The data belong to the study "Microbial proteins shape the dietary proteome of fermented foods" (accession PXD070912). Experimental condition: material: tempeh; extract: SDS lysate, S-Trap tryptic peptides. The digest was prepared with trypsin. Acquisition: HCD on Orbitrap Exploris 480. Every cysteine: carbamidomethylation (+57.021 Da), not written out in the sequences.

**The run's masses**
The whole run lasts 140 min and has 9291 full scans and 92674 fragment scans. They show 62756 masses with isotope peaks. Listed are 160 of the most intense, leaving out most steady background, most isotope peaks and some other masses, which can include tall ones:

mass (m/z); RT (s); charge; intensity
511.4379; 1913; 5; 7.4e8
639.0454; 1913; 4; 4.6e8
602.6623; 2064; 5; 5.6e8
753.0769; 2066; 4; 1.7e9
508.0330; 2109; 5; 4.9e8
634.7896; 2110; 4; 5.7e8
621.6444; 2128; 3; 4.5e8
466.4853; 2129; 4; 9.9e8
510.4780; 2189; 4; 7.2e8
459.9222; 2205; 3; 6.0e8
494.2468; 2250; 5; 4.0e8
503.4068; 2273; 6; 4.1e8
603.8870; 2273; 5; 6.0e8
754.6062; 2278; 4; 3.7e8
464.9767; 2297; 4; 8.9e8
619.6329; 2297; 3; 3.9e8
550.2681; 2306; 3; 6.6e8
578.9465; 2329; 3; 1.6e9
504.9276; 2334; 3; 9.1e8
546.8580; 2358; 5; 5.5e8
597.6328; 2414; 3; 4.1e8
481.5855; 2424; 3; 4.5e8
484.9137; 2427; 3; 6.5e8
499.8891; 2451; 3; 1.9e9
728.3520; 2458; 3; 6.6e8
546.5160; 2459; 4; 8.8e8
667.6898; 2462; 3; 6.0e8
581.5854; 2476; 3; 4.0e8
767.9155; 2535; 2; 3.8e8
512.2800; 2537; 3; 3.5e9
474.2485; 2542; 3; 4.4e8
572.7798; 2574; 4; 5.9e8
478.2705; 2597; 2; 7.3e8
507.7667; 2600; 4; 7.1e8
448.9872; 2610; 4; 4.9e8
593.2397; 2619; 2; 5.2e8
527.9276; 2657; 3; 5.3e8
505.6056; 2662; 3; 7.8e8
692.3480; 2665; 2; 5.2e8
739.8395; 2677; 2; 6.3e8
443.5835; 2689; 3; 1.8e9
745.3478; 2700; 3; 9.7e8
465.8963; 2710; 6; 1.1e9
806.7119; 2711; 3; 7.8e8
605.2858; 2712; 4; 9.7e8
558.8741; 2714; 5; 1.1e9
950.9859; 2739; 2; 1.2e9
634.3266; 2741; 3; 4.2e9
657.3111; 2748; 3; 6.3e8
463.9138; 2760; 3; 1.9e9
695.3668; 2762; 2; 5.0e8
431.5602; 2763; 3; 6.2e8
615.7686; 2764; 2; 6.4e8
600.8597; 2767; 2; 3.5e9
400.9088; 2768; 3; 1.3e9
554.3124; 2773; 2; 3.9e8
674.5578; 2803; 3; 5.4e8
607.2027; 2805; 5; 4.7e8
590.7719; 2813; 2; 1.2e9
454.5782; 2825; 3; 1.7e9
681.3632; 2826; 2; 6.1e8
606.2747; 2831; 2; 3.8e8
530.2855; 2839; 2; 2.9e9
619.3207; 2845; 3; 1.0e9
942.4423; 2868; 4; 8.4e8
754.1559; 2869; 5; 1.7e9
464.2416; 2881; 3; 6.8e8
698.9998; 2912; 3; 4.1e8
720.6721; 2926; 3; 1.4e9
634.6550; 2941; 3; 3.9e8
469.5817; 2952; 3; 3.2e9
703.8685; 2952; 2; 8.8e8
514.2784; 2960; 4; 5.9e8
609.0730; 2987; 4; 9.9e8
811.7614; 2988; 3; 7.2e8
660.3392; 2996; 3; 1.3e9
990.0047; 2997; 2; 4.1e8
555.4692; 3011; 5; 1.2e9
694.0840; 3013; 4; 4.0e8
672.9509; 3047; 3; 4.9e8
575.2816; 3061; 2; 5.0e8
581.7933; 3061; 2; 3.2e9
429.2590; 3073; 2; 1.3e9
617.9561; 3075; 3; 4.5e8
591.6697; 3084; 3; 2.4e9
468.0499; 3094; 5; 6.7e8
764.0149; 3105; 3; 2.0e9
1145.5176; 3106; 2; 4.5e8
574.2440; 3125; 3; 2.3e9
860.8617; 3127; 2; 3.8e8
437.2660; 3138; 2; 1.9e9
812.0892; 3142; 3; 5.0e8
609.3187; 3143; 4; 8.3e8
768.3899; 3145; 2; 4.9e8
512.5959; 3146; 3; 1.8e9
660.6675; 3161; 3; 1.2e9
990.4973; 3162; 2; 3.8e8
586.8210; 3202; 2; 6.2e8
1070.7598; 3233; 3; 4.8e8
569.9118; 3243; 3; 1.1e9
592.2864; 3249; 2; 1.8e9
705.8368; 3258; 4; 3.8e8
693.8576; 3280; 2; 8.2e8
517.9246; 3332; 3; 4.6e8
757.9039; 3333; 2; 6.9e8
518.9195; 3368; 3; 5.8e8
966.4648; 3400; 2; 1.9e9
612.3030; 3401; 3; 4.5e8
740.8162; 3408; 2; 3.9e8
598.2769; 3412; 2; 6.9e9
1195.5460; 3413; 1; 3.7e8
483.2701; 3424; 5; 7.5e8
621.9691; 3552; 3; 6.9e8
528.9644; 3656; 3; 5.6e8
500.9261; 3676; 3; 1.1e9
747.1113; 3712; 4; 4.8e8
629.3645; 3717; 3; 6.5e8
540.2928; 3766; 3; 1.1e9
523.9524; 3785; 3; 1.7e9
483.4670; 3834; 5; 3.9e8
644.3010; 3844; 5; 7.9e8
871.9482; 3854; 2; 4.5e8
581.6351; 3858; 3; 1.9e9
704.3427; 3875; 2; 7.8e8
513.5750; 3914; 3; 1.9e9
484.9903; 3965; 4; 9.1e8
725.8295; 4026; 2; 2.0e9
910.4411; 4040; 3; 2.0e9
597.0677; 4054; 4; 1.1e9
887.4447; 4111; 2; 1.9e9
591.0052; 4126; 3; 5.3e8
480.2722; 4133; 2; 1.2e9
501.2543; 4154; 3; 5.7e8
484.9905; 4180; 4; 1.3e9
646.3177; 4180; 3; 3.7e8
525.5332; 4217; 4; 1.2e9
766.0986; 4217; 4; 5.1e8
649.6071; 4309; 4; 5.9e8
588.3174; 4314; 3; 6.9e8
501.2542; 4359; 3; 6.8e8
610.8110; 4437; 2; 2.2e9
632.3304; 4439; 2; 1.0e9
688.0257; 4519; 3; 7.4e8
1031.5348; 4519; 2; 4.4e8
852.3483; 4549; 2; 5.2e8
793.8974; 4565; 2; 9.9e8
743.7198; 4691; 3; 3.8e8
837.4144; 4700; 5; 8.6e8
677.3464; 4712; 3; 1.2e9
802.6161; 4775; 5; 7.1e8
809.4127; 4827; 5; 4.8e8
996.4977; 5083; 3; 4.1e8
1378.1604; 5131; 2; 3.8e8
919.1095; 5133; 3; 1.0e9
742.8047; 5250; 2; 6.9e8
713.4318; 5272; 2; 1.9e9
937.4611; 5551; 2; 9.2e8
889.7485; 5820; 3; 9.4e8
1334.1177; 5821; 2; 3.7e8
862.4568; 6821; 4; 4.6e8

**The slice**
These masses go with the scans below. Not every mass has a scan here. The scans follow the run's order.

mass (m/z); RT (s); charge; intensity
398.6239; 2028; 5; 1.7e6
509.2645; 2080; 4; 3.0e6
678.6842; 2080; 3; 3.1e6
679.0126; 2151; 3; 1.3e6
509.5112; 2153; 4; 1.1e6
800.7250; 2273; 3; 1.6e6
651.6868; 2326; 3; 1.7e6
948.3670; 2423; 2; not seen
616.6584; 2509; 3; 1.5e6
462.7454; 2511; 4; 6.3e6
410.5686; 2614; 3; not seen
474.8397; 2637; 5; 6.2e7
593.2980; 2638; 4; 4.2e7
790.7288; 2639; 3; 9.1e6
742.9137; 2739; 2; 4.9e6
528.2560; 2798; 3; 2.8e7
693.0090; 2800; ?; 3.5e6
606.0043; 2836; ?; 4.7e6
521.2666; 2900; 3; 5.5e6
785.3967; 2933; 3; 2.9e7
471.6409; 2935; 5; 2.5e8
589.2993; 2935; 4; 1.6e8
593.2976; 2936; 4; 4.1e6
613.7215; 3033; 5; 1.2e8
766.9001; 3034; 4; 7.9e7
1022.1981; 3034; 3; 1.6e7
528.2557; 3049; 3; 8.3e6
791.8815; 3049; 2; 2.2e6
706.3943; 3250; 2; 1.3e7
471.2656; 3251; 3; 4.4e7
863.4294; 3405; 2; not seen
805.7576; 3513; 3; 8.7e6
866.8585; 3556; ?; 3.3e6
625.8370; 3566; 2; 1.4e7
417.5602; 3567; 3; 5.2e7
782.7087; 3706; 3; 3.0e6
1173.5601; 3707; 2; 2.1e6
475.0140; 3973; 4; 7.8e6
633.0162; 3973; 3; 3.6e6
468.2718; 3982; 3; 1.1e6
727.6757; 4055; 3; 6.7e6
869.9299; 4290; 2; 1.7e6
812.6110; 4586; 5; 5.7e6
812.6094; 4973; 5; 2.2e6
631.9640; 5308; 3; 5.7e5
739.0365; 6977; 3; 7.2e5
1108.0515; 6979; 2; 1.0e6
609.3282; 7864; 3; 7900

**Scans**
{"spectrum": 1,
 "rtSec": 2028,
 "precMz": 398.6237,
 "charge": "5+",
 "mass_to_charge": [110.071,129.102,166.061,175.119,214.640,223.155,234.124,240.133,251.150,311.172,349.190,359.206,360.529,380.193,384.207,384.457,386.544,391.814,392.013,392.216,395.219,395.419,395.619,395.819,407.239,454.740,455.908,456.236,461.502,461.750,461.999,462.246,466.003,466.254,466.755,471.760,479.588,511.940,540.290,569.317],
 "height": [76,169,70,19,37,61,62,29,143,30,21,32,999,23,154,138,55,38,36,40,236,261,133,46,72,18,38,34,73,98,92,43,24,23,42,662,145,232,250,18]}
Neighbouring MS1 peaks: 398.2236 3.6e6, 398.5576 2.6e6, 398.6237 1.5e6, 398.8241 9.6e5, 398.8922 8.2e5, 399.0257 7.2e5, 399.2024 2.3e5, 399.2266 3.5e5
Best match: KQAKPAGRPFGGPPGDRPR (prob. 90%)
Ion assignments: 175.12 y(1); 214.64 y(3)++; 240.13 b(2)-NH3; 311.17 b(3)-NH3; 349.19 y(6)++; 395.22 parent-NH3^5; 395.42 parent-NH3^5 M+1; 395.62 parent-NH3^5 M+2; 395.82 parent-NH3^5 M+3; 454.74 y(9)++; 455.91 y(13)+++; 479.59 y(14)+++; 511.94 y(15)+++

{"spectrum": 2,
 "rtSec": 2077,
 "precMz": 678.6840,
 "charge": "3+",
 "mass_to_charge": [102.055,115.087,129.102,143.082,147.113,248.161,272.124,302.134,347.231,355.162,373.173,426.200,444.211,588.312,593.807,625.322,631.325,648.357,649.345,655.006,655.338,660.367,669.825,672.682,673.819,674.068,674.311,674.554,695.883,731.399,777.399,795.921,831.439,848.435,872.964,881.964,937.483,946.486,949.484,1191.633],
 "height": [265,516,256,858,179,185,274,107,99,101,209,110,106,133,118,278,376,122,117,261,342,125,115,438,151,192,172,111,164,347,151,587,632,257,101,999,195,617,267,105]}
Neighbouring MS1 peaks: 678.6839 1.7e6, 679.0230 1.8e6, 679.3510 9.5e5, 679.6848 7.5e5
Best match: AAETAEAAKNKTAETAEVTK (prob. 99%)
Ion assignments: 102.06 Imm-E; 115.09 a(2); 129.10 y(1)-H2O; 143.08 b(2); 147.11 y(1); 248.16 y(2); 272.12 b(3); 302.13 int. AET; 347.23 y(3); 355.16 b(4)-H2O; 373.17 b(4); 426.20 b(5)-H2O; 444.21 b(5); 588.31 y(17)+++; 593.81 b(12)++; 631.33 y(6)-NH3; 648.36 y(6); 655.01 y(19)+++; 655.34 y(19)+++ M+1; 660.37 y(12)++; 672.68 parent-H2O+++; 695.88 y(13)++; 731.40 y(14)++; 777.40 y(7); 795.92 y(15)++; 831.44 y(16)++; 848.44 y(8); 872.96 y(17)-H2O++; 881.96 y(17)++; 937.48 y(18)-H2O++; 946.49 y(18)++; 949.48 y(9); 1191.63 y(11)

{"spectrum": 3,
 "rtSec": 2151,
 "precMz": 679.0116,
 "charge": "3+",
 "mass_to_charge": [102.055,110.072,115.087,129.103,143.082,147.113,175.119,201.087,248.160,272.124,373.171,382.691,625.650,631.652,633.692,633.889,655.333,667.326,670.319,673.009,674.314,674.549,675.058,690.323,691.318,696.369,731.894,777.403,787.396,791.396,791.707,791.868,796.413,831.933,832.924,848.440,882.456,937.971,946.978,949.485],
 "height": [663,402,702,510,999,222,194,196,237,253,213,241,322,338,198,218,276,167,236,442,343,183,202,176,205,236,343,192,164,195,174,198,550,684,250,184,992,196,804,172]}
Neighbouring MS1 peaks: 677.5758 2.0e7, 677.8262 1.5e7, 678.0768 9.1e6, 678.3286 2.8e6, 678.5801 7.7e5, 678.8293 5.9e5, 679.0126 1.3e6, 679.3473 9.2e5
Against scan 2, this peptide measures about 0.98 Da heavier. The peaks in common include that scan's b(2), b(3), b(4), y(1), y(2), y(7), y(8) and y(9). Shifted by that mass, divided by the ion's charge: that scan's y(13)++ to 696.37, y(14)++ to 731.89, y(15)++ to 796.41, y(16)++ to 831.93, y(17)++ to 882.46.
Best match: AAETAEAAKN(+0.98)KTAETAEVTK (prob. 95%)
Ion assignments: 102.06 Imm-E; 115.09 a(2); 129.10 y(1)-H2O; 143.08 b(2); 147.11 y(1); 201.09 int. AE; 248.16 y(2); 272.12 b(3); 373.17 b(4); 631.65 y(18)+++; 655.33 y(19)+++; 673.01 parent-H2O+++; 696.37 y(13)++; 731.89 y(14)++; 777.40 y(7); 796.41 y(15)++; 831.93 y(16)++; 848.44 y(8); 882.46 y(17)++; 937.97 y(18)-H2O++; 946.98 y(18)++; 949.49 y(9)

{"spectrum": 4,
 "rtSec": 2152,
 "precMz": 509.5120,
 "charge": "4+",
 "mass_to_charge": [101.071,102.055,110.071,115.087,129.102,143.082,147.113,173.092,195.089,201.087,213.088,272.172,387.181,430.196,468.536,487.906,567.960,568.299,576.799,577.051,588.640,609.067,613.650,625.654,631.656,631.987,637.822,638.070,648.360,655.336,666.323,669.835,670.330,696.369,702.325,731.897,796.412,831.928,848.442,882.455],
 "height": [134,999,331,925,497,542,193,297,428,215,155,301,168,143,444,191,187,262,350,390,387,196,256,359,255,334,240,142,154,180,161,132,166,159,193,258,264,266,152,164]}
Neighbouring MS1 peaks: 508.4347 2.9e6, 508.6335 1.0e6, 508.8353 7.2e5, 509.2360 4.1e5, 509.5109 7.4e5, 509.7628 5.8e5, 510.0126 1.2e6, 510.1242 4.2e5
Same neutral mass as scan 3, in a different charge state and at about the same time. Recurring here: scan 3's y(8), y(13)++, y(14)++, y(15)++, y(16)++, y(17)++, y(18)+++ and y(19)+++.
Best match: AAETAEAAKN(+0.98)KTAETAEVTK (prob. 90%)
Ion assignments: 102.06 Imm-E; 115.09 a(2); 129.10 y(1)-H2O; 143.08 b(2); 147.11 y(1); 588.64 y(17)+++; 631.66 y(18)+++; 631.99 y(18)+++ M+1; 648.36 y(6); 655.34 y(19)+++; 696.37 y(13)++; 731.90 y(14)++; 796.41 y(15)++; 831.93 y(16)++; 848.44 y(8); 882.46 y(17)++

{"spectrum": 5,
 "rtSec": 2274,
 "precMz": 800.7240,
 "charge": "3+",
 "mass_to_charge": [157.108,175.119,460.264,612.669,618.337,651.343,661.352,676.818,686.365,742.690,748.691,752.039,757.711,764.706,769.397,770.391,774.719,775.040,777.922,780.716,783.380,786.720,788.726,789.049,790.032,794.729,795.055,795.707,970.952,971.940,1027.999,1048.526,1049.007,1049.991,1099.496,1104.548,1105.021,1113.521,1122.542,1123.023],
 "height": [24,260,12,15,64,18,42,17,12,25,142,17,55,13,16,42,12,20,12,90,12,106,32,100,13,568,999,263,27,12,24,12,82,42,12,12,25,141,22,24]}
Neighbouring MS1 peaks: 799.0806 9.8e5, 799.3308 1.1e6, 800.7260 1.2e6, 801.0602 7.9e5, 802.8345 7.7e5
Best match: ECEEGQIPRPRPQHPERER (prob. 70%)
Ion assignments: 157.11 y(1)-H2O; 175.12 y(1); 460.26 y(3); 651.34 y(10)++; 661.35 y(16)+++; 676.82 b(11)++; 686.37 y(5); 757.71 y(18)+++; 769.40 y(12)-NH3++; 777.92 y(12)++; 794.73 parent-H2O+++; 795.06 parent-NH3+++; 970.95 b(16)++; 1048.53 y(8); 1049.01 b(17)++; 1099.50 b(9); 1105.02 b(18)-NH3++; 1113.52 b(18)++

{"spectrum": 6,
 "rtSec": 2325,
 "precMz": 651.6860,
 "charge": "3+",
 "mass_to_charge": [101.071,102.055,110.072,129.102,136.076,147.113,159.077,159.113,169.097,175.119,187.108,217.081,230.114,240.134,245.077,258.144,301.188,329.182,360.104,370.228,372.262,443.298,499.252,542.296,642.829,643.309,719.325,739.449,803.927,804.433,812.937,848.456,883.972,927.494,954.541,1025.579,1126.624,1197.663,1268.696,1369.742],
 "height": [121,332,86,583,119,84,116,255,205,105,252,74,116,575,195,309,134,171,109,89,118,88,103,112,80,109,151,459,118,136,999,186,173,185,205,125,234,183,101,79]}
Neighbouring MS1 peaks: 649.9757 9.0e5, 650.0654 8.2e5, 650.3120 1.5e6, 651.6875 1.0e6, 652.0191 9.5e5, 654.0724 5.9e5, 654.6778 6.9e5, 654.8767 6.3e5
Best match: VSAAPSATAATASQPAQAPKK (prob. 99%)
Ion assignments: 101.07 Imm-Q; 129.10 y(1)-H2O; 147.11 y(1); 159.08 int. SA; 159.11 a(2); 169.10 b(2)-H2O; 187.11 b(2); 230.11 int. SAA; 240.13 b(3)-H2O; 258.14 b(3); 301.19 a(4); 329.18 b(4); 370.23 y(7)++; 372.26 y(3); 443.30 y(4); 499.25 int. PSATAA; 739.45 y(7); 803.93 y(17)-H2O++; 804.43 y(17)-NH3++; 812.94 y(17)++; 848.46 y(18)++; 883.97 y(19)++; 927.49 y(20)++; 954.54 y(9); 1025.58 y(10); 1126.62 y(11); 1197.66 y(12); 1268.70 y(13); 1369.74 y(14)

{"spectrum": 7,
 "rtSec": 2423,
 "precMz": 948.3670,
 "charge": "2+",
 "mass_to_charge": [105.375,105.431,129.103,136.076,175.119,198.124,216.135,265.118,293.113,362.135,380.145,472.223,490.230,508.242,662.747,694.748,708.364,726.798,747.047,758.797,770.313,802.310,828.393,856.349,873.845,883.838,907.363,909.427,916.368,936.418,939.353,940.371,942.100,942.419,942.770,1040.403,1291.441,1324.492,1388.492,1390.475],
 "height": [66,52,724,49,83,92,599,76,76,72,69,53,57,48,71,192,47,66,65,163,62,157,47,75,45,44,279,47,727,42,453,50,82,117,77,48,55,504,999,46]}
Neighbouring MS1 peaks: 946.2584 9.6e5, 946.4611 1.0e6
Best match: EYSKPCCDLCM(+15.99)CTR (prob. 99%)
Ion assignments: 136.08 Imm-Y; 175.12 y(1); 265.12 a(2); 293.11 b(2); 362.14 b(3)-H2O; 380.15 b(3); 490.23 b(4)-H2O; 508.24 b(4); 662.75 y(10)-CH4SO++; 694.75 y(10)++; 726.80 y(11)-CH4SO++; 758.80 y(11)++; 770.31 y(12)-CH4SO++; 802.31 y(12)++; 856.35 y(6); 883.84 y(13)++; 916.37 parent-CH4SO++; 939.35 parent-H2O++; 1291.44 y(9); 1324.49 y(10)-CH4SO; 1388.49 y(10)

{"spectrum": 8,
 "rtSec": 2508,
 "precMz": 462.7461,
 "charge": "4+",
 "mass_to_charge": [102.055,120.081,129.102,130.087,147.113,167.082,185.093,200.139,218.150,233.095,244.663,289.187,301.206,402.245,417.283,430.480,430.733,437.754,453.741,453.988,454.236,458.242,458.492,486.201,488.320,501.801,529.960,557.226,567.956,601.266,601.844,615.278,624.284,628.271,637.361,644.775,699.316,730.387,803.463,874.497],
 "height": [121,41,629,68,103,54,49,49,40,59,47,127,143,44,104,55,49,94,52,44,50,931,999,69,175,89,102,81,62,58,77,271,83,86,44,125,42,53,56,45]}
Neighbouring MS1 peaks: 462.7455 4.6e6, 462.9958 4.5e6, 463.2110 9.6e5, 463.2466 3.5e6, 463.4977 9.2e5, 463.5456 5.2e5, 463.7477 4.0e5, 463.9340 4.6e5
Best match: EMKDAAAEKASDIAKAAK (prob. 99%)
Ion assignments: 102.06 a(1); 129.10 y(1)-H2O; 130.09 y(1)-NH3; 147.11 y(1); 200.14 y(2)-H2O; 218.15 y(2); 233.10 a(2); 244.66 y(5)++; 289.19 y(3); 301.21 y(6)++; 417.28 y(4); 430.48 y(17)++++; 430.73 y(17)++++ M+1; 437.75 y(9)++; 458.24 parent-H2O++++; 458.49 parent-NH3++++; 486.20 b(4)-H2O; 488.32 y(5); 501.80 y(10)++; 529.96 y(16)+++; 567.96 b(17)+++; 601.84 y(12)++; 615.28 b(12)-H2O++; 624.28 b(12)++; 628.27 b(6)-H2O; 637.36 y(13)++; 699.32 b(7)-H2O; 730.39 y(15)++; 803.46 y(8); 874.50 y(9)

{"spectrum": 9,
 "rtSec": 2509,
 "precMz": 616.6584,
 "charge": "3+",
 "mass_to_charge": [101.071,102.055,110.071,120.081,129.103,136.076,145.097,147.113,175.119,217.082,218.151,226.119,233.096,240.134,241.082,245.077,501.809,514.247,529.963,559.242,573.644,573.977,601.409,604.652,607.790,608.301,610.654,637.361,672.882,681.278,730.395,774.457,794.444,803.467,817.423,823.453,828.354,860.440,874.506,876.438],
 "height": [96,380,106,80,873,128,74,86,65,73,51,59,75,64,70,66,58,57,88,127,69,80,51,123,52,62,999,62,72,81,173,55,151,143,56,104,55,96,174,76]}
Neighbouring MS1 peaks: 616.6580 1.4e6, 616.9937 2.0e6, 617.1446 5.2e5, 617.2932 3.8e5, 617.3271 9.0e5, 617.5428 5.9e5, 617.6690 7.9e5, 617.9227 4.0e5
Same neutral mass as scan 8, at another charge and at about the same time. Recurring here: scan 8's y(1), y(2), y(8), y(9), y(10)++, y(13)++, y(15)++ and y(16)+++.
Best match: EMKDAAAEKASDIAKAAK (prob. 99%)
Ion assignments: 102.06 a(1); 129.10 y(1)-H2O; 145.10 y(3)++; 147.11 y(1); 218.15 y(2); 233.10 a(2); 501.81 y(10)++; 514.25 b(10)-H2O++; 529.96 y(16)+++; 573.64 y(17)+++; 573.98 y(17)+++ M+1; 601.41 y(6); 610.65 parent-H2O+++; 637.36 y(13)++; 672.88 y(14)++; 730.40 y(15)++; 794.44 y(16)++; 803.47 y(8); 828.35 b(8)-H2O; 874.51 y(9)

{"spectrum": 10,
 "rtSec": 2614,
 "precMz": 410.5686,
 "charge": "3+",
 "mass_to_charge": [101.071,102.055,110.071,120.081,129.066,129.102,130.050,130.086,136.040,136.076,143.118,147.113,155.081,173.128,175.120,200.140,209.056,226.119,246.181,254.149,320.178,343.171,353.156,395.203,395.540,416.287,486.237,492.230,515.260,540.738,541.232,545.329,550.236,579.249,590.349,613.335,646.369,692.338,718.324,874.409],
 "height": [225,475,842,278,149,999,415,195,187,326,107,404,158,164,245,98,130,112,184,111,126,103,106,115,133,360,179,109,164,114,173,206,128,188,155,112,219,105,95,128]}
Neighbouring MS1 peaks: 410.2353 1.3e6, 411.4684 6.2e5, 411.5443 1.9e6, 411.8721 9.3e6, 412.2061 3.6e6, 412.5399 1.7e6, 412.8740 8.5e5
Best match: AKAIDNAEGLVK selected as M+1 (prob. 99%)
Ion assignments: 102.06 Imm-E; 129.10 y(1)-H2O; 130.09 y(1)-NH3; 147.11 y(1); 200.14 b(2); 246.18 y(2); 254.15 b(3)-NH3; 320.18 y(9)+++; 416.29 y(4); 545.33 y(5); 613.34 b(6)

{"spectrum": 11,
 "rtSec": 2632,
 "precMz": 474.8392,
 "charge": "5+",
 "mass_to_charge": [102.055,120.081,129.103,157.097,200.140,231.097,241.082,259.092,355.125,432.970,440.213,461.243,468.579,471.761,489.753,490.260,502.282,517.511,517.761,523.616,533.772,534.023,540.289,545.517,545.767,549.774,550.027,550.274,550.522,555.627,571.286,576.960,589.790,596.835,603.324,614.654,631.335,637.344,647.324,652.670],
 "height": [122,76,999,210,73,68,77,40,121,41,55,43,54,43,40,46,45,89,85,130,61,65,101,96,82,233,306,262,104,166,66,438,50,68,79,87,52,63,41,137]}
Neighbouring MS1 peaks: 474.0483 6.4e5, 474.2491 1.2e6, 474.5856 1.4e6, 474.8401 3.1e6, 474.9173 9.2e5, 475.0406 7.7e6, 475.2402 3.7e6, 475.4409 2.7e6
Best match: GVEENICTM(+15.99)KLHENIARPSR (prob. 90%)
Ion assignments: 102.06 Imm-E; 129.10 a(2); 157.10 b(2); 231.10 int. EE-CO; 241.08 int. EE-H2O; 259.09 int. EE; 471.76 y(8)++; 523.62 y(13)+++; 540.29 y(9)++; 576.96 y(14)+++; 596.84 y(10)++; 614.65 y(15)+++; 652.67 y(16)+++

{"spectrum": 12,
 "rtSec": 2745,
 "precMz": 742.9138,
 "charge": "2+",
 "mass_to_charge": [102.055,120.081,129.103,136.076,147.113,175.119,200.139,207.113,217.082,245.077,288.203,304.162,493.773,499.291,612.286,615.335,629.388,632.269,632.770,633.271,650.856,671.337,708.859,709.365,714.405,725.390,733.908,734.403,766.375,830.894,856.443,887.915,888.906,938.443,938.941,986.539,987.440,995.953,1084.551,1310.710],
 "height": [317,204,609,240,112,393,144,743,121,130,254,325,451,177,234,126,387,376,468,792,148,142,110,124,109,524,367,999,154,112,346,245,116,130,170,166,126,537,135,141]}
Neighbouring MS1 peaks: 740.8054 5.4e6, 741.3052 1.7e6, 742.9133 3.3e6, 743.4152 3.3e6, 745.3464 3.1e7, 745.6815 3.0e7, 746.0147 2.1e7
Best match: LAAKDLEDANRLR (prob. 99%)
Ion assignments: 102.06 Imm-E; 175.12 y(1); 288.20 y(2); 493.77 y(8)++; 499.29 b(5); 615.34 y(10)++; 629.39 y(5); 650.86 y(11)++; 733.91 parent-H2O++; 734.40 parent-NH3++; 856.44 b(8); 986.54 y(8); 1310.71 b(12)

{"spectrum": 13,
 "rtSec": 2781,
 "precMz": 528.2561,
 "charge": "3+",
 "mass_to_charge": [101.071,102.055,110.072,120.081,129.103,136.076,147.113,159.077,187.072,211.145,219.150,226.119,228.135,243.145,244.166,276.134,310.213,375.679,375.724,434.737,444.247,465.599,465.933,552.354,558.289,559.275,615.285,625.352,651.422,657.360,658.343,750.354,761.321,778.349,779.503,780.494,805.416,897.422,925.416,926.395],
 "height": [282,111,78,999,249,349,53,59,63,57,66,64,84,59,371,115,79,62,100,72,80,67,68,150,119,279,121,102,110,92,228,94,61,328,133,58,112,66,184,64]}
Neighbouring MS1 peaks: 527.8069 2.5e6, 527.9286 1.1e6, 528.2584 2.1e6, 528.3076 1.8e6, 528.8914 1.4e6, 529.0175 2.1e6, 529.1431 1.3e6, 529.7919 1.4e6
Best match: NQRESYFVDAQ(+0.98)PK (prob. 98%)
Ion assignments: 101.07 Imm-Q; 102.06 Imm-E; 120.08 Imm-F; 129.10 y(1)-H2O; 136.08 Imm-Y; 147.11 y(1); 159.08 int. DA-CO; 187.07 int. DA; 244.17 y(2); 444.25 y(4); 559.28 y(5); 615.29 b(5); 658.34 y(6); 750.35 a(6); 761.32 b(6)-NH3; 778.35 b(6); 805.42 y(7); 897.42 a(7); 925.42 b(7)

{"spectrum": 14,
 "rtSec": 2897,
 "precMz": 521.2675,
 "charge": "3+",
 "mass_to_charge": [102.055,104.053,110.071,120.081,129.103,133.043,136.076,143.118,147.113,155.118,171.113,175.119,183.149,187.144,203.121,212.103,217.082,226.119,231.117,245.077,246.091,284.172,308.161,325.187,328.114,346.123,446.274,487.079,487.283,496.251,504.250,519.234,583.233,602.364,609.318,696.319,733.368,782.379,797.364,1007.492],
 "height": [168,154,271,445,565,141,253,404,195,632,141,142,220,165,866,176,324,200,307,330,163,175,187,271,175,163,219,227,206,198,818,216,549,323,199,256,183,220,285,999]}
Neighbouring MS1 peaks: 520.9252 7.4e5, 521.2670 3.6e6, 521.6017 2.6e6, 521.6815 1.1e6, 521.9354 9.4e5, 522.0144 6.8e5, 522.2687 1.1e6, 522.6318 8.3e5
Best match: VMNPLPQATNPDHK (prob. 99%)
Ion assignments: 104.05 Imm-M; 110.07 Imm-H; 129.10 y(1)-H2O; 147.11 y(1); 203.12 a(2); 231.12 b(2); 284.17 y(2); 325.19 int. NPL; 496.25 y(4); 504.25 y(9)++; 609.32 y(11)++; 782.38 y(7); 1007.49 y(9)

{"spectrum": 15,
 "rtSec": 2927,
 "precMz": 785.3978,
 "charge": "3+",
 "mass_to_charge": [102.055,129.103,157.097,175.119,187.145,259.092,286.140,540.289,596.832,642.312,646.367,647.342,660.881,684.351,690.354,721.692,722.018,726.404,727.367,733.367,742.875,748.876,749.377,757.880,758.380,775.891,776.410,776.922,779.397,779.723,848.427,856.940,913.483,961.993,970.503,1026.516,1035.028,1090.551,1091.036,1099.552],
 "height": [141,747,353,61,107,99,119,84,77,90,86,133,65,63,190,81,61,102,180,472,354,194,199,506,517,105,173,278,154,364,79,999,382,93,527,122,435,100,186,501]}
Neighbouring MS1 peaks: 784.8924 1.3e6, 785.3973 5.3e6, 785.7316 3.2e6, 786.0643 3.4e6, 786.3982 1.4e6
Relative to scan 11, this peptide measures about 15.99 Da lighter. Shared peaks include that scan's b(2), y(9)++ and y(10)++.
Best match: GVEENICTMKLHENIARPSR (prob. 99%)
Ion assignments: 102.06 Imm-E; 129.10 a(2); 157.10 b(2); 175.12 y(1); 259.09 int. EE; 286.14 b(3); 540.29 y(9)++; 596.83 y(10)++; 642.31 b(6); 660.88 y(11)++; 690.35 y(17)+++; 726.40 y(12)++; 733.37 y(18)+++; 776.92 y(13)++; 779.40 parent-H2O+++; 779.72 parent-NH3+++; 848.43 y(14)-NH3++; 856.94 y(14)++; 913.48 y(15)++; 961.99 y(16)-NH3++; 970.50 y(16)++; 1026.52 y(17)-NH3++; 1035.03 y(17)++; 1091.04 y(18)-NH3++; 1099.55 y(18)++

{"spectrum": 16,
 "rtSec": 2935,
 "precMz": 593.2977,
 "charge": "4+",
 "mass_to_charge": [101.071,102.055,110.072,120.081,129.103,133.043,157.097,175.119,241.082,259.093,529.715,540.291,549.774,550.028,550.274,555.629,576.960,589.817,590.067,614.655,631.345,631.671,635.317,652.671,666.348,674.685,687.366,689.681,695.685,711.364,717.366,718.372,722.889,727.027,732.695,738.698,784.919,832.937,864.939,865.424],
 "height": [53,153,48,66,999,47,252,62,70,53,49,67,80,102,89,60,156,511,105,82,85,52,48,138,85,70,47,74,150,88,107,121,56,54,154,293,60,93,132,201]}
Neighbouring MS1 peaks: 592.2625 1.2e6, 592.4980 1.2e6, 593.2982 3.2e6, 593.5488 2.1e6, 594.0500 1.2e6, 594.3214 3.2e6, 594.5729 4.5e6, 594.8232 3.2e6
The same neutral mass as scan 11, in a different charge state, but 5 min later. Shared peaks include that scan's b(2), y(9)++, y(14)+++, y(15)+++ and y(16)+++.
Best match: GVEENICTM(+15.99)KLHENIARPSR (prob. 90%)
Ion assignments: 102.06 Imm-E; 110.07 Imm-H; 129.10 a(2); 133.04 Imm-C(cam); 157.10 b(2); 175.12 y(1); 241.08 int. EE-H2O; 259.09 int. EE; 540.29 y(9)++; 576.96 y(14)+++; 614.66 y(15)+++; 652.67 y(16)+++; 695.69 y(17)+++; 732.70 b(19)+++; 738.70 y(18)+++; 784.92 y(13)++; 832.94 y(14)-CH4SO++; 864.94 y(14)++

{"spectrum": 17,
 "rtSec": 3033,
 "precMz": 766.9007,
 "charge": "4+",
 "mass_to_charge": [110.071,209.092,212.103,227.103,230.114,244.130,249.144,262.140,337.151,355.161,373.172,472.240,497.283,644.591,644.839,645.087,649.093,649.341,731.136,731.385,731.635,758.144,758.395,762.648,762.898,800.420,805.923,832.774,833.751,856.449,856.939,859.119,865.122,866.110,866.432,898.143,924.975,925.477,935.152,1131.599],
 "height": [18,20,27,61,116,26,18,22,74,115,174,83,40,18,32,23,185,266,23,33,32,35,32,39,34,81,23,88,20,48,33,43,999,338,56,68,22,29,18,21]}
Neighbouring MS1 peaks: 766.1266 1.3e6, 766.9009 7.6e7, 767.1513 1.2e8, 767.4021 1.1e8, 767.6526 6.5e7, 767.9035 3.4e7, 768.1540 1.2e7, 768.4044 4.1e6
Best match: (+42.01)-TTQVPPHSVQVHTTTHRYEAGVVPPGAR (prob. 90%)
Ion assignments: 110.07 Imm-H; 212.10 int. TQ-H2O; 227.10 b(2)-H2O; 230.11 int. TQ; 249.14 y(5)++; 355.16 b(3)-H2O; 373.17 b(3); 472.24 b(4); 497.28 y(5); 731.14 y(27)++++; 731.39 y(27)++++ M+1; 731.64 y(27)++++ M+2; 762.65 parent-NH3++++; 762.90 parent-NH3++++ M+1; 800.42 y(22)+++; 805.92 y(15)++; 832.77 y(23)+++; 856.45 y(16)++; 865.12 y(24)+++; 898.14 y(25)+++; 924.98 y(17)++; 925.48 y(17)++ M+1; 1131.60 y(21)++

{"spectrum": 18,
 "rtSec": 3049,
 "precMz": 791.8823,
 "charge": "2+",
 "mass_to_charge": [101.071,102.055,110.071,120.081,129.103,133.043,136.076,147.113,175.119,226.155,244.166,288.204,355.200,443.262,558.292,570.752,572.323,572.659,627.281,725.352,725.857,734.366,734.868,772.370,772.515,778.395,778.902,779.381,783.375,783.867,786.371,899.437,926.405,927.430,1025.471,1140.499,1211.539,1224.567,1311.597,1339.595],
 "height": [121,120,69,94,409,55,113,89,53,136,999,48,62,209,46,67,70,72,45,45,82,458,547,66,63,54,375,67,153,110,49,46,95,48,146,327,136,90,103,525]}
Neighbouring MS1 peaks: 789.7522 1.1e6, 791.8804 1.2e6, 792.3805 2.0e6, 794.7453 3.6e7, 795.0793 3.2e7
Best match: N(+0.98)QRESYFVDAQPK (prob. 95%)
Ion assignments: 101.07 Imm-Q; 102.06 Imm-E; 120.08 Imm-F; 129.10 y(1)-H2O; 136.08 Imm-Y; 147.11 y(1); 226.16 y(2)-H2O; 244.17 y(2); 355.20 y(3)-NH3; 443.26 y(4); 558.29 y(5); 570.75 b(9)++; 725.86 y(12)-NH3++; 734.37 y(12)++; 734.87 y(12)++ M+1; 926.41 b(7); 1025.47 b(8); 1140.50 b(9); 1211.54 b(10); 1311.60 a(11); 1339.60 b(11)

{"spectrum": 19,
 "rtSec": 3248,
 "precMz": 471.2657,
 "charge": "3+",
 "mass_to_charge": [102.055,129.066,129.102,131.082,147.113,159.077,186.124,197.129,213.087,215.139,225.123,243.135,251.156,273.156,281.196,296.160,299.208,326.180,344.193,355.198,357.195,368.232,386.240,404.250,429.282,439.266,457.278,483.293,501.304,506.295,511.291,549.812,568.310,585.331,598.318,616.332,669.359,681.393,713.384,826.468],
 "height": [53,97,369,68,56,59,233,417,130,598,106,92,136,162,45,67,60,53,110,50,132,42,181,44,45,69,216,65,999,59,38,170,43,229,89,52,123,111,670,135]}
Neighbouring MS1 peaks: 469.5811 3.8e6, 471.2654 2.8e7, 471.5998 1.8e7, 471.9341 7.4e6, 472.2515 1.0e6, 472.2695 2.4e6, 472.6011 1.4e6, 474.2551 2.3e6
Best match: EIASGKIPDPGSLK (prob. 99%)
Ion assignments: 102.06 a(1); 129.10 y(1)-H2O; 131.08 int. AS-CO; 147.11 y(1); 159.08 int. AS; 186.12 int. GK; 213.09 int. PD; 215.14 a(2); 225.12 b(2)-H2O; 243.14 b(2); 251.16 y(5)++; 273.16 int. SGK; 296.16 b(3)-H2O; 299.21 int. GKI; 344.19 int. ASGK; 355.20 int. PGSL; 357.20 y(7)++; 386.24 y(4)-H2O; 404.25 y(4); 483.29 y(5)-H2O; 501.30 y(5); 506.30 y(10)++; 549.81 y(11)++; 568.31 b(6)-H2O; 585.33 y(12)++; 598.32 y(6)-H2O; 616.33 y(6); 681.39 b(7)-H2O; 713.38 y(7); 826.47 y(8)

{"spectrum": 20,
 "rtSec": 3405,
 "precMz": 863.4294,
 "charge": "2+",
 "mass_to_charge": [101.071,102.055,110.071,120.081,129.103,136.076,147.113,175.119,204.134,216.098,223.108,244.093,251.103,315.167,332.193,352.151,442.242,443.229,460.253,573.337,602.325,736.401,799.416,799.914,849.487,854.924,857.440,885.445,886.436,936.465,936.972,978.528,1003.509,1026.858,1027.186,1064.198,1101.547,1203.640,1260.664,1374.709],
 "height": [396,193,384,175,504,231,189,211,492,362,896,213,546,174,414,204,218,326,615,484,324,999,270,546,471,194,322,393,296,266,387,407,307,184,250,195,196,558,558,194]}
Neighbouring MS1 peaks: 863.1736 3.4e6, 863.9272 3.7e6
Best match: SYTNGPQEIYIQQGK (prob. 99%)
Ion assignments: 101.07 Imm-Q; 102.06 Imm-E; 129.10 y(1)-H2O; 136.08 Imm-Y; 147.11 y(1); 204.13 y(2); 216.10 int. TN; 223.11 a(2); 251.10 b(2); 315.17 y(3)-NH3; 332.19 y(3); 352.15 b(3); 442.24 y(4)-H2O; 443.23 y(4)-NH3; 460.25 y(4); 573.34 y(5); 602.33 y(10)++; 736.40 y(6); 849.49 y(7); 978.53 y(8); 1203.64 y(10); 1260.66 y(11); 1374.71 y(12)

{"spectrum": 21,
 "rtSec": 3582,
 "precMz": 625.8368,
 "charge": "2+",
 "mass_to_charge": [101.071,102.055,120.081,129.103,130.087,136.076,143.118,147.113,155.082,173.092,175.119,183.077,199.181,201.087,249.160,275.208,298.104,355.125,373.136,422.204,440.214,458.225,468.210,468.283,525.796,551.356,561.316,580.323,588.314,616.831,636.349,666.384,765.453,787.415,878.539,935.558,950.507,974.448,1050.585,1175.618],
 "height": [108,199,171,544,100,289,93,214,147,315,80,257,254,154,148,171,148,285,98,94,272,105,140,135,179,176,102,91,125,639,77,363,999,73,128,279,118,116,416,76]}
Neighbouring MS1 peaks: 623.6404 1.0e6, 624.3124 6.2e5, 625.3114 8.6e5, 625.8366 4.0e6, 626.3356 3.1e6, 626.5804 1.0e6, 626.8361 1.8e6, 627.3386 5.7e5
Best match: EADGIVDYLKK (prob. 99%)
Ion assignments: 102.06 a(1); 129.10 y(1)-H2O; 130.09 y(1)-NH3; 136.08 Imm-Y; 147.11 y(1); 173.09 a(2); 183.08 b(2)-H2O; 201.09 b(2); 275.21 y(2); 298.10 b(3)-H2O; 355.13 b(4)-H2O; 373.14 b(4); 468.21 b(5)-H2O; 468.28 y(8)++; 525.80 y(9)++; 551.36 y(4); 561.32 y(10)++; 616.83 parent-H2O++; 666.38 y(5); 765.45 y(6); 878.54 y(7); 935.56 y(8); 1050.59 y(9)

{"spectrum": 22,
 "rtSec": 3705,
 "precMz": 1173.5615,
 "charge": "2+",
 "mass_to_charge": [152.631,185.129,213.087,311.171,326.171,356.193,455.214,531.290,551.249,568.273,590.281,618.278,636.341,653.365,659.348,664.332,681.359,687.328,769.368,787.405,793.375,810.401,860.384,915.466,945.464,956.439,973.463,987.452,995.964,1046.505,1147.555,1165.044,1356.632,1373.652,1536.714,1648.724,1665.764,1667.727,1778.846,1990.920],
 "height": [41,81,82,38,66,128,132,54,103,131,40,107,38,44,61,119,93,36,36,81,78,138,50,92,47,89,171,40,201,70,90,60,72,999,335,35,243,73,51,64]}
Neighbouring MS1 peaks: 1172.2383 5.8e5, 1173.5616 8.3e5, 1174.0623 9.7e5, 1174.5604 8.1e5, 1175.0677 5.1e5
Best match: LAGNPDIEYPETMQQQQQQK (prob. 99%)
Ion assignments: 185.13 b(2); 213.09 int. PD; 326.17 int. PDI; 356.19 b(4); 455.21 int. PDIE; 531.29 y(4); 551.25 b(6)-NH3; 568.27 b(6); 618.28 int. PDIEY; 653.37 a(7); 659.35 y(5); 664.33 b(7)-NH3; 681.36 b(7); 687.33 y(11)++; 787.41 y(6); 793.38 b(8)-NH3; 810.40 b(8); 915.47 y(7); 945.46 a(9); 956.44 b(9)-NH3; 973.46 b(9); 987.45 y(16)-NH3++; 995.96 y(16)++; 1046.51 y(8); 1147.56 y(9); 1165.04 parent-NH3++; 1356.63 y(11)-NH3; 1373.65 y(11); 1536.71 y(12); 1648.72 y(13)-NH3; 1665.76 y(13); 1778.85 y(14); 1990.92 y(16)

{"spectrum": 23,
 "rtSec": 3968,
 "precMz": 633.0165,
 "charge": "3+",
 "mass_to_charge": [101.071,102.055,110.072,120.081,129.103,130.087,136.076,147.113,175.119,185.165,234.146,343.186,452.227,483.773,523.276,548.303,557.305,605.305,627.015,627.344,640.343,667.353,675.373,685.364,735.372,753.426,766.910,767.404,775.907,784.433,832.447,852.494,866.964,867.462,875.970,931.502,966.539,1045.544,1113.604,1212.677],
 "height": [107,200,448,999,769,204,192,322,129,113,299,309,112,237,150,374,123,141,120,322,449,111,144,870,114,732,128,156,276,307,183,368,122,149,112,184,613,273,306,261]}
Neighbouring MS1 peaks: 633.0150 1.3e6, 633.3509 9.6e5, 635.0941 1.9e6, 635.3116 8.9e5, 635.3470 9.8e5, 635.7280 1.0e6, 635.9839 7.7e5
Best match: ASIRPDIVNFVHSNISK (prob. 99%)
Ion assignments: 110.07 Imm-H; 120.08 Imm-F; 129.10 y(1)-H2O; 130.09 y(1)-NH3; 147.11 y(1); 234.15 y(2); 343.19 y(6)++; 452.23 int. HSNI; 483.77 b(9)++; 523.28 y(9)++; 548.30 y(5); 557.31 b(10)++; 627.02 parent-H2O+++; 627.34 parent-NH3+++; 640.34 b(6); 667.35 y(6)-H2O; 675.37 b(12)++; 685.36 y(6); 753.43 b(7); 766.91 b(14)-H2O++; 767.40 y(7)-NH3; 775.91 b(14)++; 784.43 y(7); 832.45 b(15)++; 852.49 b(8); 866.96 b(16)-H2O++; 867.46 b(16)-NH3++; 875.97 b(16)++; 931.50 y(8); 966.54 b(9); 1045.54 y(9); 1113.60 b(10); 1212.68 b(11)

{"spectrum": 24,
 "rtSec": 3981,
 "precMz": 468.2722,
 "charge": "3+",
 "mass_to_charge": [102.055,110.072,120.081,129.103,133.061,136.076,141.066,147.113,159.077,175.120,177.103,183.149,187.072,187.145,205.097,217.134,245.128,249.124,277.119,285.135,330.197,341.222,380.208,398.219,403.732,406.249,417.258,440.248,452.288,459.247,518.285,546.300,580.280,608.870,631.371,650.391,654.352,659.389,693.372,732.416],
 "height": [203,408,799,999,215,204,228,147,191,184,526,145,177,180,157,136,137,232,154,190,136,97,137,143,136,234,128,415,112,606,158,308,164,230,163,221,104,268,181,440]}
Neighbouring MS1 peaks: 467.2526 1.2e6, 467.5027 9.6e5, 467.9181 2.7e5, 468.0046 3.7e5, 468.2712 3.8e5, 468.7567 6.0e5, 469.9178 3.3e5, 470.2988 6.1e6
Best match: ADPKEIVDLFKK (prob. 90%)
Ion assignments: 102.06 Imm-E; 120.08 Imm-F; 129.10 y(1)-H2O; 147.11 y(1); 159.08 a(2); 187.07 b(2); 406.25 y(10)+++; 608.87 y(10)++; 650.39 y(5); 654.35 b(6)

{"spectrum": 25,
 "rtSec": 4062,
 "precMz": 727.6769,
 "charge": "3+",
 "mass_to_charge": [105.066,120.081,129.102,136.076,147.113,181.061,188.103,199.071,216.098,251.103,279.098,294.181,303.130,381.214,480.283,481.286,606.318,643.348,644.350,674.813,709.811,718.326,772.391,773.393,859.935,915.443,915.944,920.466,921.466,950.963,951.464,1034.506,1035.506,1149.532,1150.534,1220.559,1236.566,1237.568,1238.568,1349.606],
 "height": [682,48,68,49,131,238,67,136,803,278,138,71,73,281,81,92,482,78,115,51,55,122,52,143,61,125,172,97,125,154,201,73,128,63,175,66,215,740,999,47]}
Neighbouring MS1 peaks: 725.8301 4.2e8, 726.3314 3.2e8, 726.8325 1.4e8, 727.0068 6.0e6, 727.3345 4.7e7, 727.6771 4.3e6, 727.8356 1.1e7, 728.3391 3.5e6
Best match: DYAGDAVQNIKDYANDAAHK selected as M+2 (prob. 60%)
Ion assignments: 129.10 y(1)-H2O; 136.08 Imm-Y; 147.11 y(1); 251.10 a(2); 279.10 b(2); 718.33 b(13)-H2O++; 915.44 y(17)++; 915.94 y(17)++ M+1; 950.96 y(18)++; 951.46 y(18)++ M+1

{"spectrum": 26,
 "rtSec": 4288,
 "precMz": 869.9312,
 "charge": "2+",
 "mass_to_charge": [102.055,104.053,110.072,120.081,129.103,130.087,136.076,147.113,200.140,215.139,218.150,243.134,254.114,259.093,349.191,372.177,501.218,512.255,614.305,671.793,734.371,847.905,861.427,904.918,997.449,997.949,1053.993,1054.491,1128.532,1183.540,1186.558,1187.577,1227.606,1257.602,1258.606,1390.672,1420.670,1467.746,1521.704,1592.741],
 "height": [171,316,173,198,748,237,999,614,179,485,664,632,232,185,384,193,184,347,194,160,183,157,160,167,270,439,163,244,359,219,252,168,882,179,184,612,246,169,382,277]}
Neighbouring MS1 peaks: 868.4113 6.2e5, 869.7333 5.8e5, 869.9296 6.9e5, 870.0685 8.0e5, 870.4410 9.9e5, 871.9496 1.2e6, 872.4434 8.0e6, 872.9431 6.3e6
Best match: (+42.01)-ASAPTPREEFVYMAK (prob. 90%)
Ion assignments: 102.06 Imm-E; 104.05 Imm-M; 120.08 Imm-F; 129.10 y(1)-H2O; 130.09 y(1)-NH3; 136.08 Imm-Y; 147.11 y(1); 200.14 y(2)-H2O; 218.15 y(2); 254.11 b(3)-H2O; 259.09 int. EE; 349.19 y(3); 512.26 y(4); 614.31 b(11)++; 734.37 y(12)++; 1128.53 b(10); 1227.61 b(11); 1390.67 b(12); 1467.75 y(12); 1521.70 b(13); 1592.74 b(14)

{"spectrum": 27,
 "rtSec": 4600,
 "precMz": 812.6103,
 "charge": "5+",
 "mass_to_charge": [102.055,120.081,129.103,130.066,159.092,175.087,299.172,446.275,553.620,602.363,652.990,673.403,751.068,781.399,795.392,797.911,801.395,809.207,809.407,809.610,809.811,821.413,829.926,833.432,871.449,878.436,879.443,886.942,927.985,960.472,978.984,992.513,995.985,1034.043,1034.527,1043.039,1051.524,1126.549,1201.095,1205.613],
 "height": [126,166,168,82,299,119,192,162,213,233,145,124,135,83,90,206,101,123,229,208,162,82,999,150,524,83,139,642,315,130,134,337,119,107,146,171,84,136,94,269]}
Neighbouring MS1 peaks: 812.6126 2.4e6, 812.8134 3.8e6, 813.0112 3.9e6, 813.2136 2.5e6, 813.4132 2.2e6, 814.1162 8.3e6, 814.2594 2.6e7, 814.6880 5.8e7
Best match: LNALKPDNRIESEGGFIETWNLNNKPFQCAGVALSR (prob. 40%)
Ion assignments: 102.06 Imm-E; 120.08 Imm-F; 159.09 Imm-W; 299.17 b(3); 446.28 y(4); 602.36 y(6); 673.40 y(7); 781.40 y(14)++; 797.91 b(15)++; 809.21 parent-NH3^5; 809.41 parent-NH3^5 M+1; 809.61 parent-NH3^5 M+2; 809.81 parent-NH3^5 M+3; 833.43 y(8); 871.45 b(16)++; 927.99 b(17)++; 992.51 b(18)++; 1034.53 b(19)-NH3++; 1043.04 b(19)++; 1205.61 y(11)

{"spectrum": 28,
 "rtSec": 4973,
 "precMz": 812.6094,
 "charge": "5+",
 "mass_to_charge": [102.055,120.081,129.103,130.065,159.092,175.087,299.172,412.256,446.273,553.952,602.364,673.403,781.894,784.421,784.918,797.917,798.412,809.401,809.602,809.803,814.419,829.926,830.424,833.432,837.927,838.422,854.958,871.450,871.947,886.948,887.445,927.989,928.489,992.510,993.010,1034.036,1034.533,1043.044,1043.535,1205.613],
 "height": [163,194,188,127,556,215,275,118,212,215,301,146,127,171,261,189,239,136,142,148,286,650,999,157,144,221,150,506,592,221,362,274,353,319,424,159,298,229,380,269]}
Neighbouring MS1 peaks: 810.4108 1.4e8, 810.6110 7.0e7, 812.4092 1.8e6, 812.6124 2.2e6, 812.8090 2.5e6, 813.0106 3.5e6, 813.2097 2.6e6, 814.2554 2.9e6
Best match: LNALKPDNRIESEGGFIETWNLNNKPFQCAGVALSR (prob. 40%)
Ion assignments: 102.06 Imm-E; 120.08 Imm-F; 159.09 Imm-W; 299.17 b(3); 412.26 b(4); 446.27 y(4); 602.36 y(6); 673.40 y(7); 797.92 b(15)++; 798.41 b(15)++ M+1; 833.43 y(8); 871.45 b(16)++; 871.95 b(16)++ M+1; 927.99 b(17)++; 928.49 b(17)++ M+1; 992.51 b(18)++; 993.01 b(18)++ M+1; 1034.04 b(19)-H2O++; 1034.53 b(19)-NH3++; 1043.04 b(19)++; 1205.61 y(11)

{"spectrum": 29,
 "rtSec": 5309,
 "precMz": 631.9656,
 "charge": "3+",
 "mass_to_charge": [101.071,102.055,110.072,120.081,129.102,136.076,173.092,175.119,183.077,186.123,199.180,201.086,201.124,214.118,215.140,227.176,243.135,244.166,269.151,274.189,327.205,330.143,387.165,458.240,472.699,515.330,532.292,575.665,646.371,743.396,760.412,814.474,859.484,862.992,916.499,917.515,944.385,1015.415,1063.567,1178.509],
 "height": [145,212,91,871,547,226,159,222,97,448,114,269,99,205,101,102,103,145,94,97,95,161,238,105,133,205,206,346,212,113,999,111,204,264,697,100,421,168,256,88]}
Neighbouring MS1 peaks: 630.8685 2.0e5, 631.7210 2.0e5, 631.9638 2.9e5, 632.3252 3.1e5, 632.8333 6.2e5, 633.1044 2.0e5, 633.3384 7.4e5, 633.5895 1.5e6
Best match: NVLLEFYAPWCGHCK (prob. 90%)
Ion assignments: 102.06 Imm-E; 110.07 Imm-H; 120.08 Imm-F; 129.10 y(1)-H2O; 136.08 Imm-Y; 186.12 a(2); 214.12 b(2); 327.21 b(3); 472.70 y(7)++; 944.39 y(7); 1015.42 y(8); 1178.51 y(9)
Another precursor seems to contribute: EAFGVNMQIVR [z=2] - 175.12 y(1); 201.09 b(2); 274.19 y(2); 515.33 y(4); 646.37 y(5); 760.41 y(6); 859.48 y(7); 916.50 y(8); 1063.57 y(9)

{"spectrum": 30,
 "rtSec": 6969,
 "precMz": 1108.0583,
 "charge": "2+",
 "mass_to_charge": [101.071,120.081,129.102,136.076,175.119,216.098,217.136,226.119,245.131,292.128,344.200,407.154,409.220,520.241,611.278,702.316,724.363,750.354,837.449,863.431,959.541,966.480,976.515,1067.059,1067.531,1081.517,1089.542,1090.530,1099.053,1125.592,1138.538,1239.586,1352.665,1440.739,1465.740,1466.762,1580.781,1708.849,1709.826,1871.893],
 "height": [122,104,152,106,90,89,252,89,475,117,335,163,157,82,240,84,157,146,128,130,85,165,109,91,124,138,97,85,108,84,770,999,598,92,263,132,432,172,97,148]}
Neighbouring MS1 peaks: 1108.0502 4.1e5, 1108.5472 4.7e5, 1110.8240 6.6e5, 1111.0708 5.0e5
Best match: MLVYQDLLTGDELLSDSFR (prob. 99%)
Ion assignments: 101.07 Imm-Q; 120.08 Imm-F; 136.08 Imm-Y; 175.12 y(1); 217.14 a(2); 245.13 b(2); 292.13 int. YQ; 344.20 b(3); 407.15 int. YQD; 409.22 y(3); 520.24 int. YQDL; 611.28 y(5); 724.36 y(6); 750.35 b(6); 837.45 y(7); 863.43 b(7); 966.48 y(8); 976.52 b(8); 1081.52 y(9); 1099.05 parent-H2O++; 1138.54 y(10); 1239.59 y(11); 1352.67 y(12); 1465.74 y(13); 1580.78 y(14); 1708.85 y(15); 1871.89 y(16)

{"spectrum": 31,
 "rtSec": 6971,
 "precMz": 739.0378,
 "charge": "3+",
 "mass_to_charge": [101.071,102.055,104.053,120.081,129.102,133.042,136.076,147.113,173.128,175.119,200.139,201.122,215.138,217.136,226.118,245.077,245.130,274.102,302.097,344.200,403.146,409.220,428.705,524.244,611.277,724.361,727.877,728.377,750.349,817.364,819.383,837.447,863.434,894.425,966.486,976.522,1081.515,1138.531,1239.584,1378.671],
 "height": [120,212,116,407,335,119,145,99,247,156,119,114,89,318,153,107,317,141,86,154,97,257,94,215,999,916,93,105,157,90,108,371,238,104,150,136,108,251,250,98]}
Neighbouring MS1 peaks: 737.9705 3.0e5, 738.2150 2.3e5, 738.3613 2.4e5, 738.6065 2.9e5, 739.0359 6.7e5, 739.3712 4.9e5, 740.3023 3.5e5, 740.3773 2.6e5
Same neutral mass as scan 30, at another charge and at about the same time. Shared peaks include that scan's y(3), y(5), y(6), y(7), y(8), y(9), y(10) and y(11).
Best match: MLVYQDLLTGDELLSDSFR (prob. 99%)
Ion assignments: 101.07 Imm-Q; 102.06 Imm-E; 104.05 Imm-M; 120.08 Imm-F; 136.08 Imm-Y; 173.13 int. LS-CO; 175.12 y(1); 201.12 int. LS; 215.14 int. LT; 217.14 a(2); 245.08 int. DE; 245.13 b(2); 274.10 int. TGD; 302.10 int. GDE; 344.20 b(3); 403.15 int. TGDE; 409.22 y(3); 524.24 y(4); 611.28 y(5); 724.36 y(6); 750.35 b(6); 837.45 y(7); 863.43 b(7); 966.49 y(8); 976.52 b(8); 1081.52 y(9); 1138.53 y(10); 1239.58 y(11); 1378.67 b(12)

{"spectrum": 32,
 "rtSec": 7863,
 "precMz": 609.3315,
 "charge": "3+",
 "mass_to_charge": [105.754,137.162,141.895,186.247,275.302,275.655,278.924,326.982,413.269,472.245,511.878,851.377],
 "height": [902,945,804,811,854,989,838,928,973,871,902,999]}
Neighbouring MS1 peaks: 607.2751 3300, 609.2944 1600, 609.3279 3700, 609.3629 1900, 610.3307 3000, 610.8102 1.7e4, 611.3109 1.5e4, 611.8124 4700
Best match: no peptide assigned

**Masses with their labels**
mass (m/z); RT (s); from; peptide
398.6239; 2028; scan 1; KQAKPAGRPFGGPPGDRPR
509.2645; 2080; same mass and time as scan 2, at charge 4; AAETAEAAKNKTAETAEVTK
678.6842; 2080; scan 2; AAETAEAAKNKTAETAEVTK
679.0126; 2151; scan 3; AAETAEAAKN(+0.98)KTAETAEVTK
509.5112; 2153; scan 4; AAETAEAAKN(+0.98)KTAETAEVTK
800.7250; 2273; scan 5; ECEEGQIPRPRPQHPERER (uncertain)
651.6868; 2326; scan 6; VSAAPSATAATASQPAQAPKK
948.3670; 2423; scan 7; EYSKPCCDLCM(+15.99)CTR
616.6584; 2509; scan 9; EMKDAAAEKASDIAKAAK
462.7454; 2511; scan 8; EMKDAAAEKASDIAKAAK
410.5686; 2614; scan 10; AKAIDNAEGLVK selected as M+1
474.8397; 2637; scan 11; GVEENICTM(+15.99)KLHENIARPSR
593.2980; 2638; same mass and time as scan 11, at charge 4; GVEENICTM(+15.99)KLHENIARPSR
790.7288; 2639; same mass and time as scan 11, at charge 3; GVEENICTM(+15.99)KLHENIARPSR
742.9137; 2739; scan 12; LAAKDLEDANRLR
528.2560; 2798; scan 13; NQRESYFVDAQ(+0.98)PK
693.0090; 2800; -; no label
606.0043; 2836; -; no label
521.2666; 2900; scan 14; VMNPLPQATNPDHK
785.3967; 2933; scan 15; GVEENICTMKLHENIARPSR
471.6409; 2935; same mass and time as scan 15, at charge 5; GVEENICTMKLHENIARPSR
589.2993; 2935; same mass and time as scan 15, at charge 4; GVEENICTMKLHENIARPSR
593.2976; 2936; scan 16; GVEENICTM(+15.99)KLHENIARPSR
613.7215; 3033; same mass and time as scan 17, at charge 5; (+42.01)-TTQVPPHSVQVHTTTHRYEAGVVPPGAR
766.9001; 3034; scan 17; (+42.01)-TTQVPPHSVQVHTTTHRYEAGVVPPGAR
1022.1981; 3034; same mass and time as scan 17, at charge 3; (+42.01)-TTQVPPHSVQVHTTTHRYEAGVVPPGAR
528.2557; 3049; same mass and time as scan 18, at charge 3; N(+0.98)QRESYFVDAQPK
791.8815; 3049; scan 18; N(+0.98)QRESYFVDAQPK
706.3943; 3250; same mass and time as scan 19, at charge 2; EIASGKIPDPGSLK
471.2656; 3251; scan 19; EIASGKIPDPGSLK
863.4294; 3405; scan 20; SYTNGPQEIYIQQGK
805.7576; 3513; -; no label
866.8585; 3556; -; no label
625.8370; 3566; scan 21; EADGIVDYLKK
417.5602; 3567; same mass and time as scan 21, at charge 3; EADGIVDYLKK
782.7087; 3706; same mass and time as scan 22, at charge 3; LAGNPDIEYPETMQQQQQQK
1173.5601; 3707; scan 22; LAGNPDIEYPETMQQQQQQK
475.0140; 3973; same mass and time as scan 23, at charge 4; ASIRPDIVNFVHSNISK
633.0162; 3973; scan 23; ASIRPDIVNFVHSNISK
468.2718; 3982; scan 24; ADPKEIVDLFKK
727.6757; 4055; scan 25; DYAGDAVQNIKDYANDAAHK selected as M+2 (uncertain)
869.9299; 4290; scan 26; (+42.01)-ASAPTPREEFVYMAK
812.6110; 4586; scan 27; LNALKPDNRIESEGGFIETWNLNNKPFQCAGVALSR (only a guess)
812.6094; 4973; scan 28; LNALKPDNRIESEGGFIETWNLNNKPFQCAGVALSR (only a guess)
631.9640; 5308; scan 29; NVLLEFYAPWCGHCK
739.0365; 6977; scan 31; MLVYQDLLTGDELLSDSFR
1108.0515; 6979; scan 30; MLVYQDLLTGDELLSDSFR
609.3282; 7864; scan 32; no label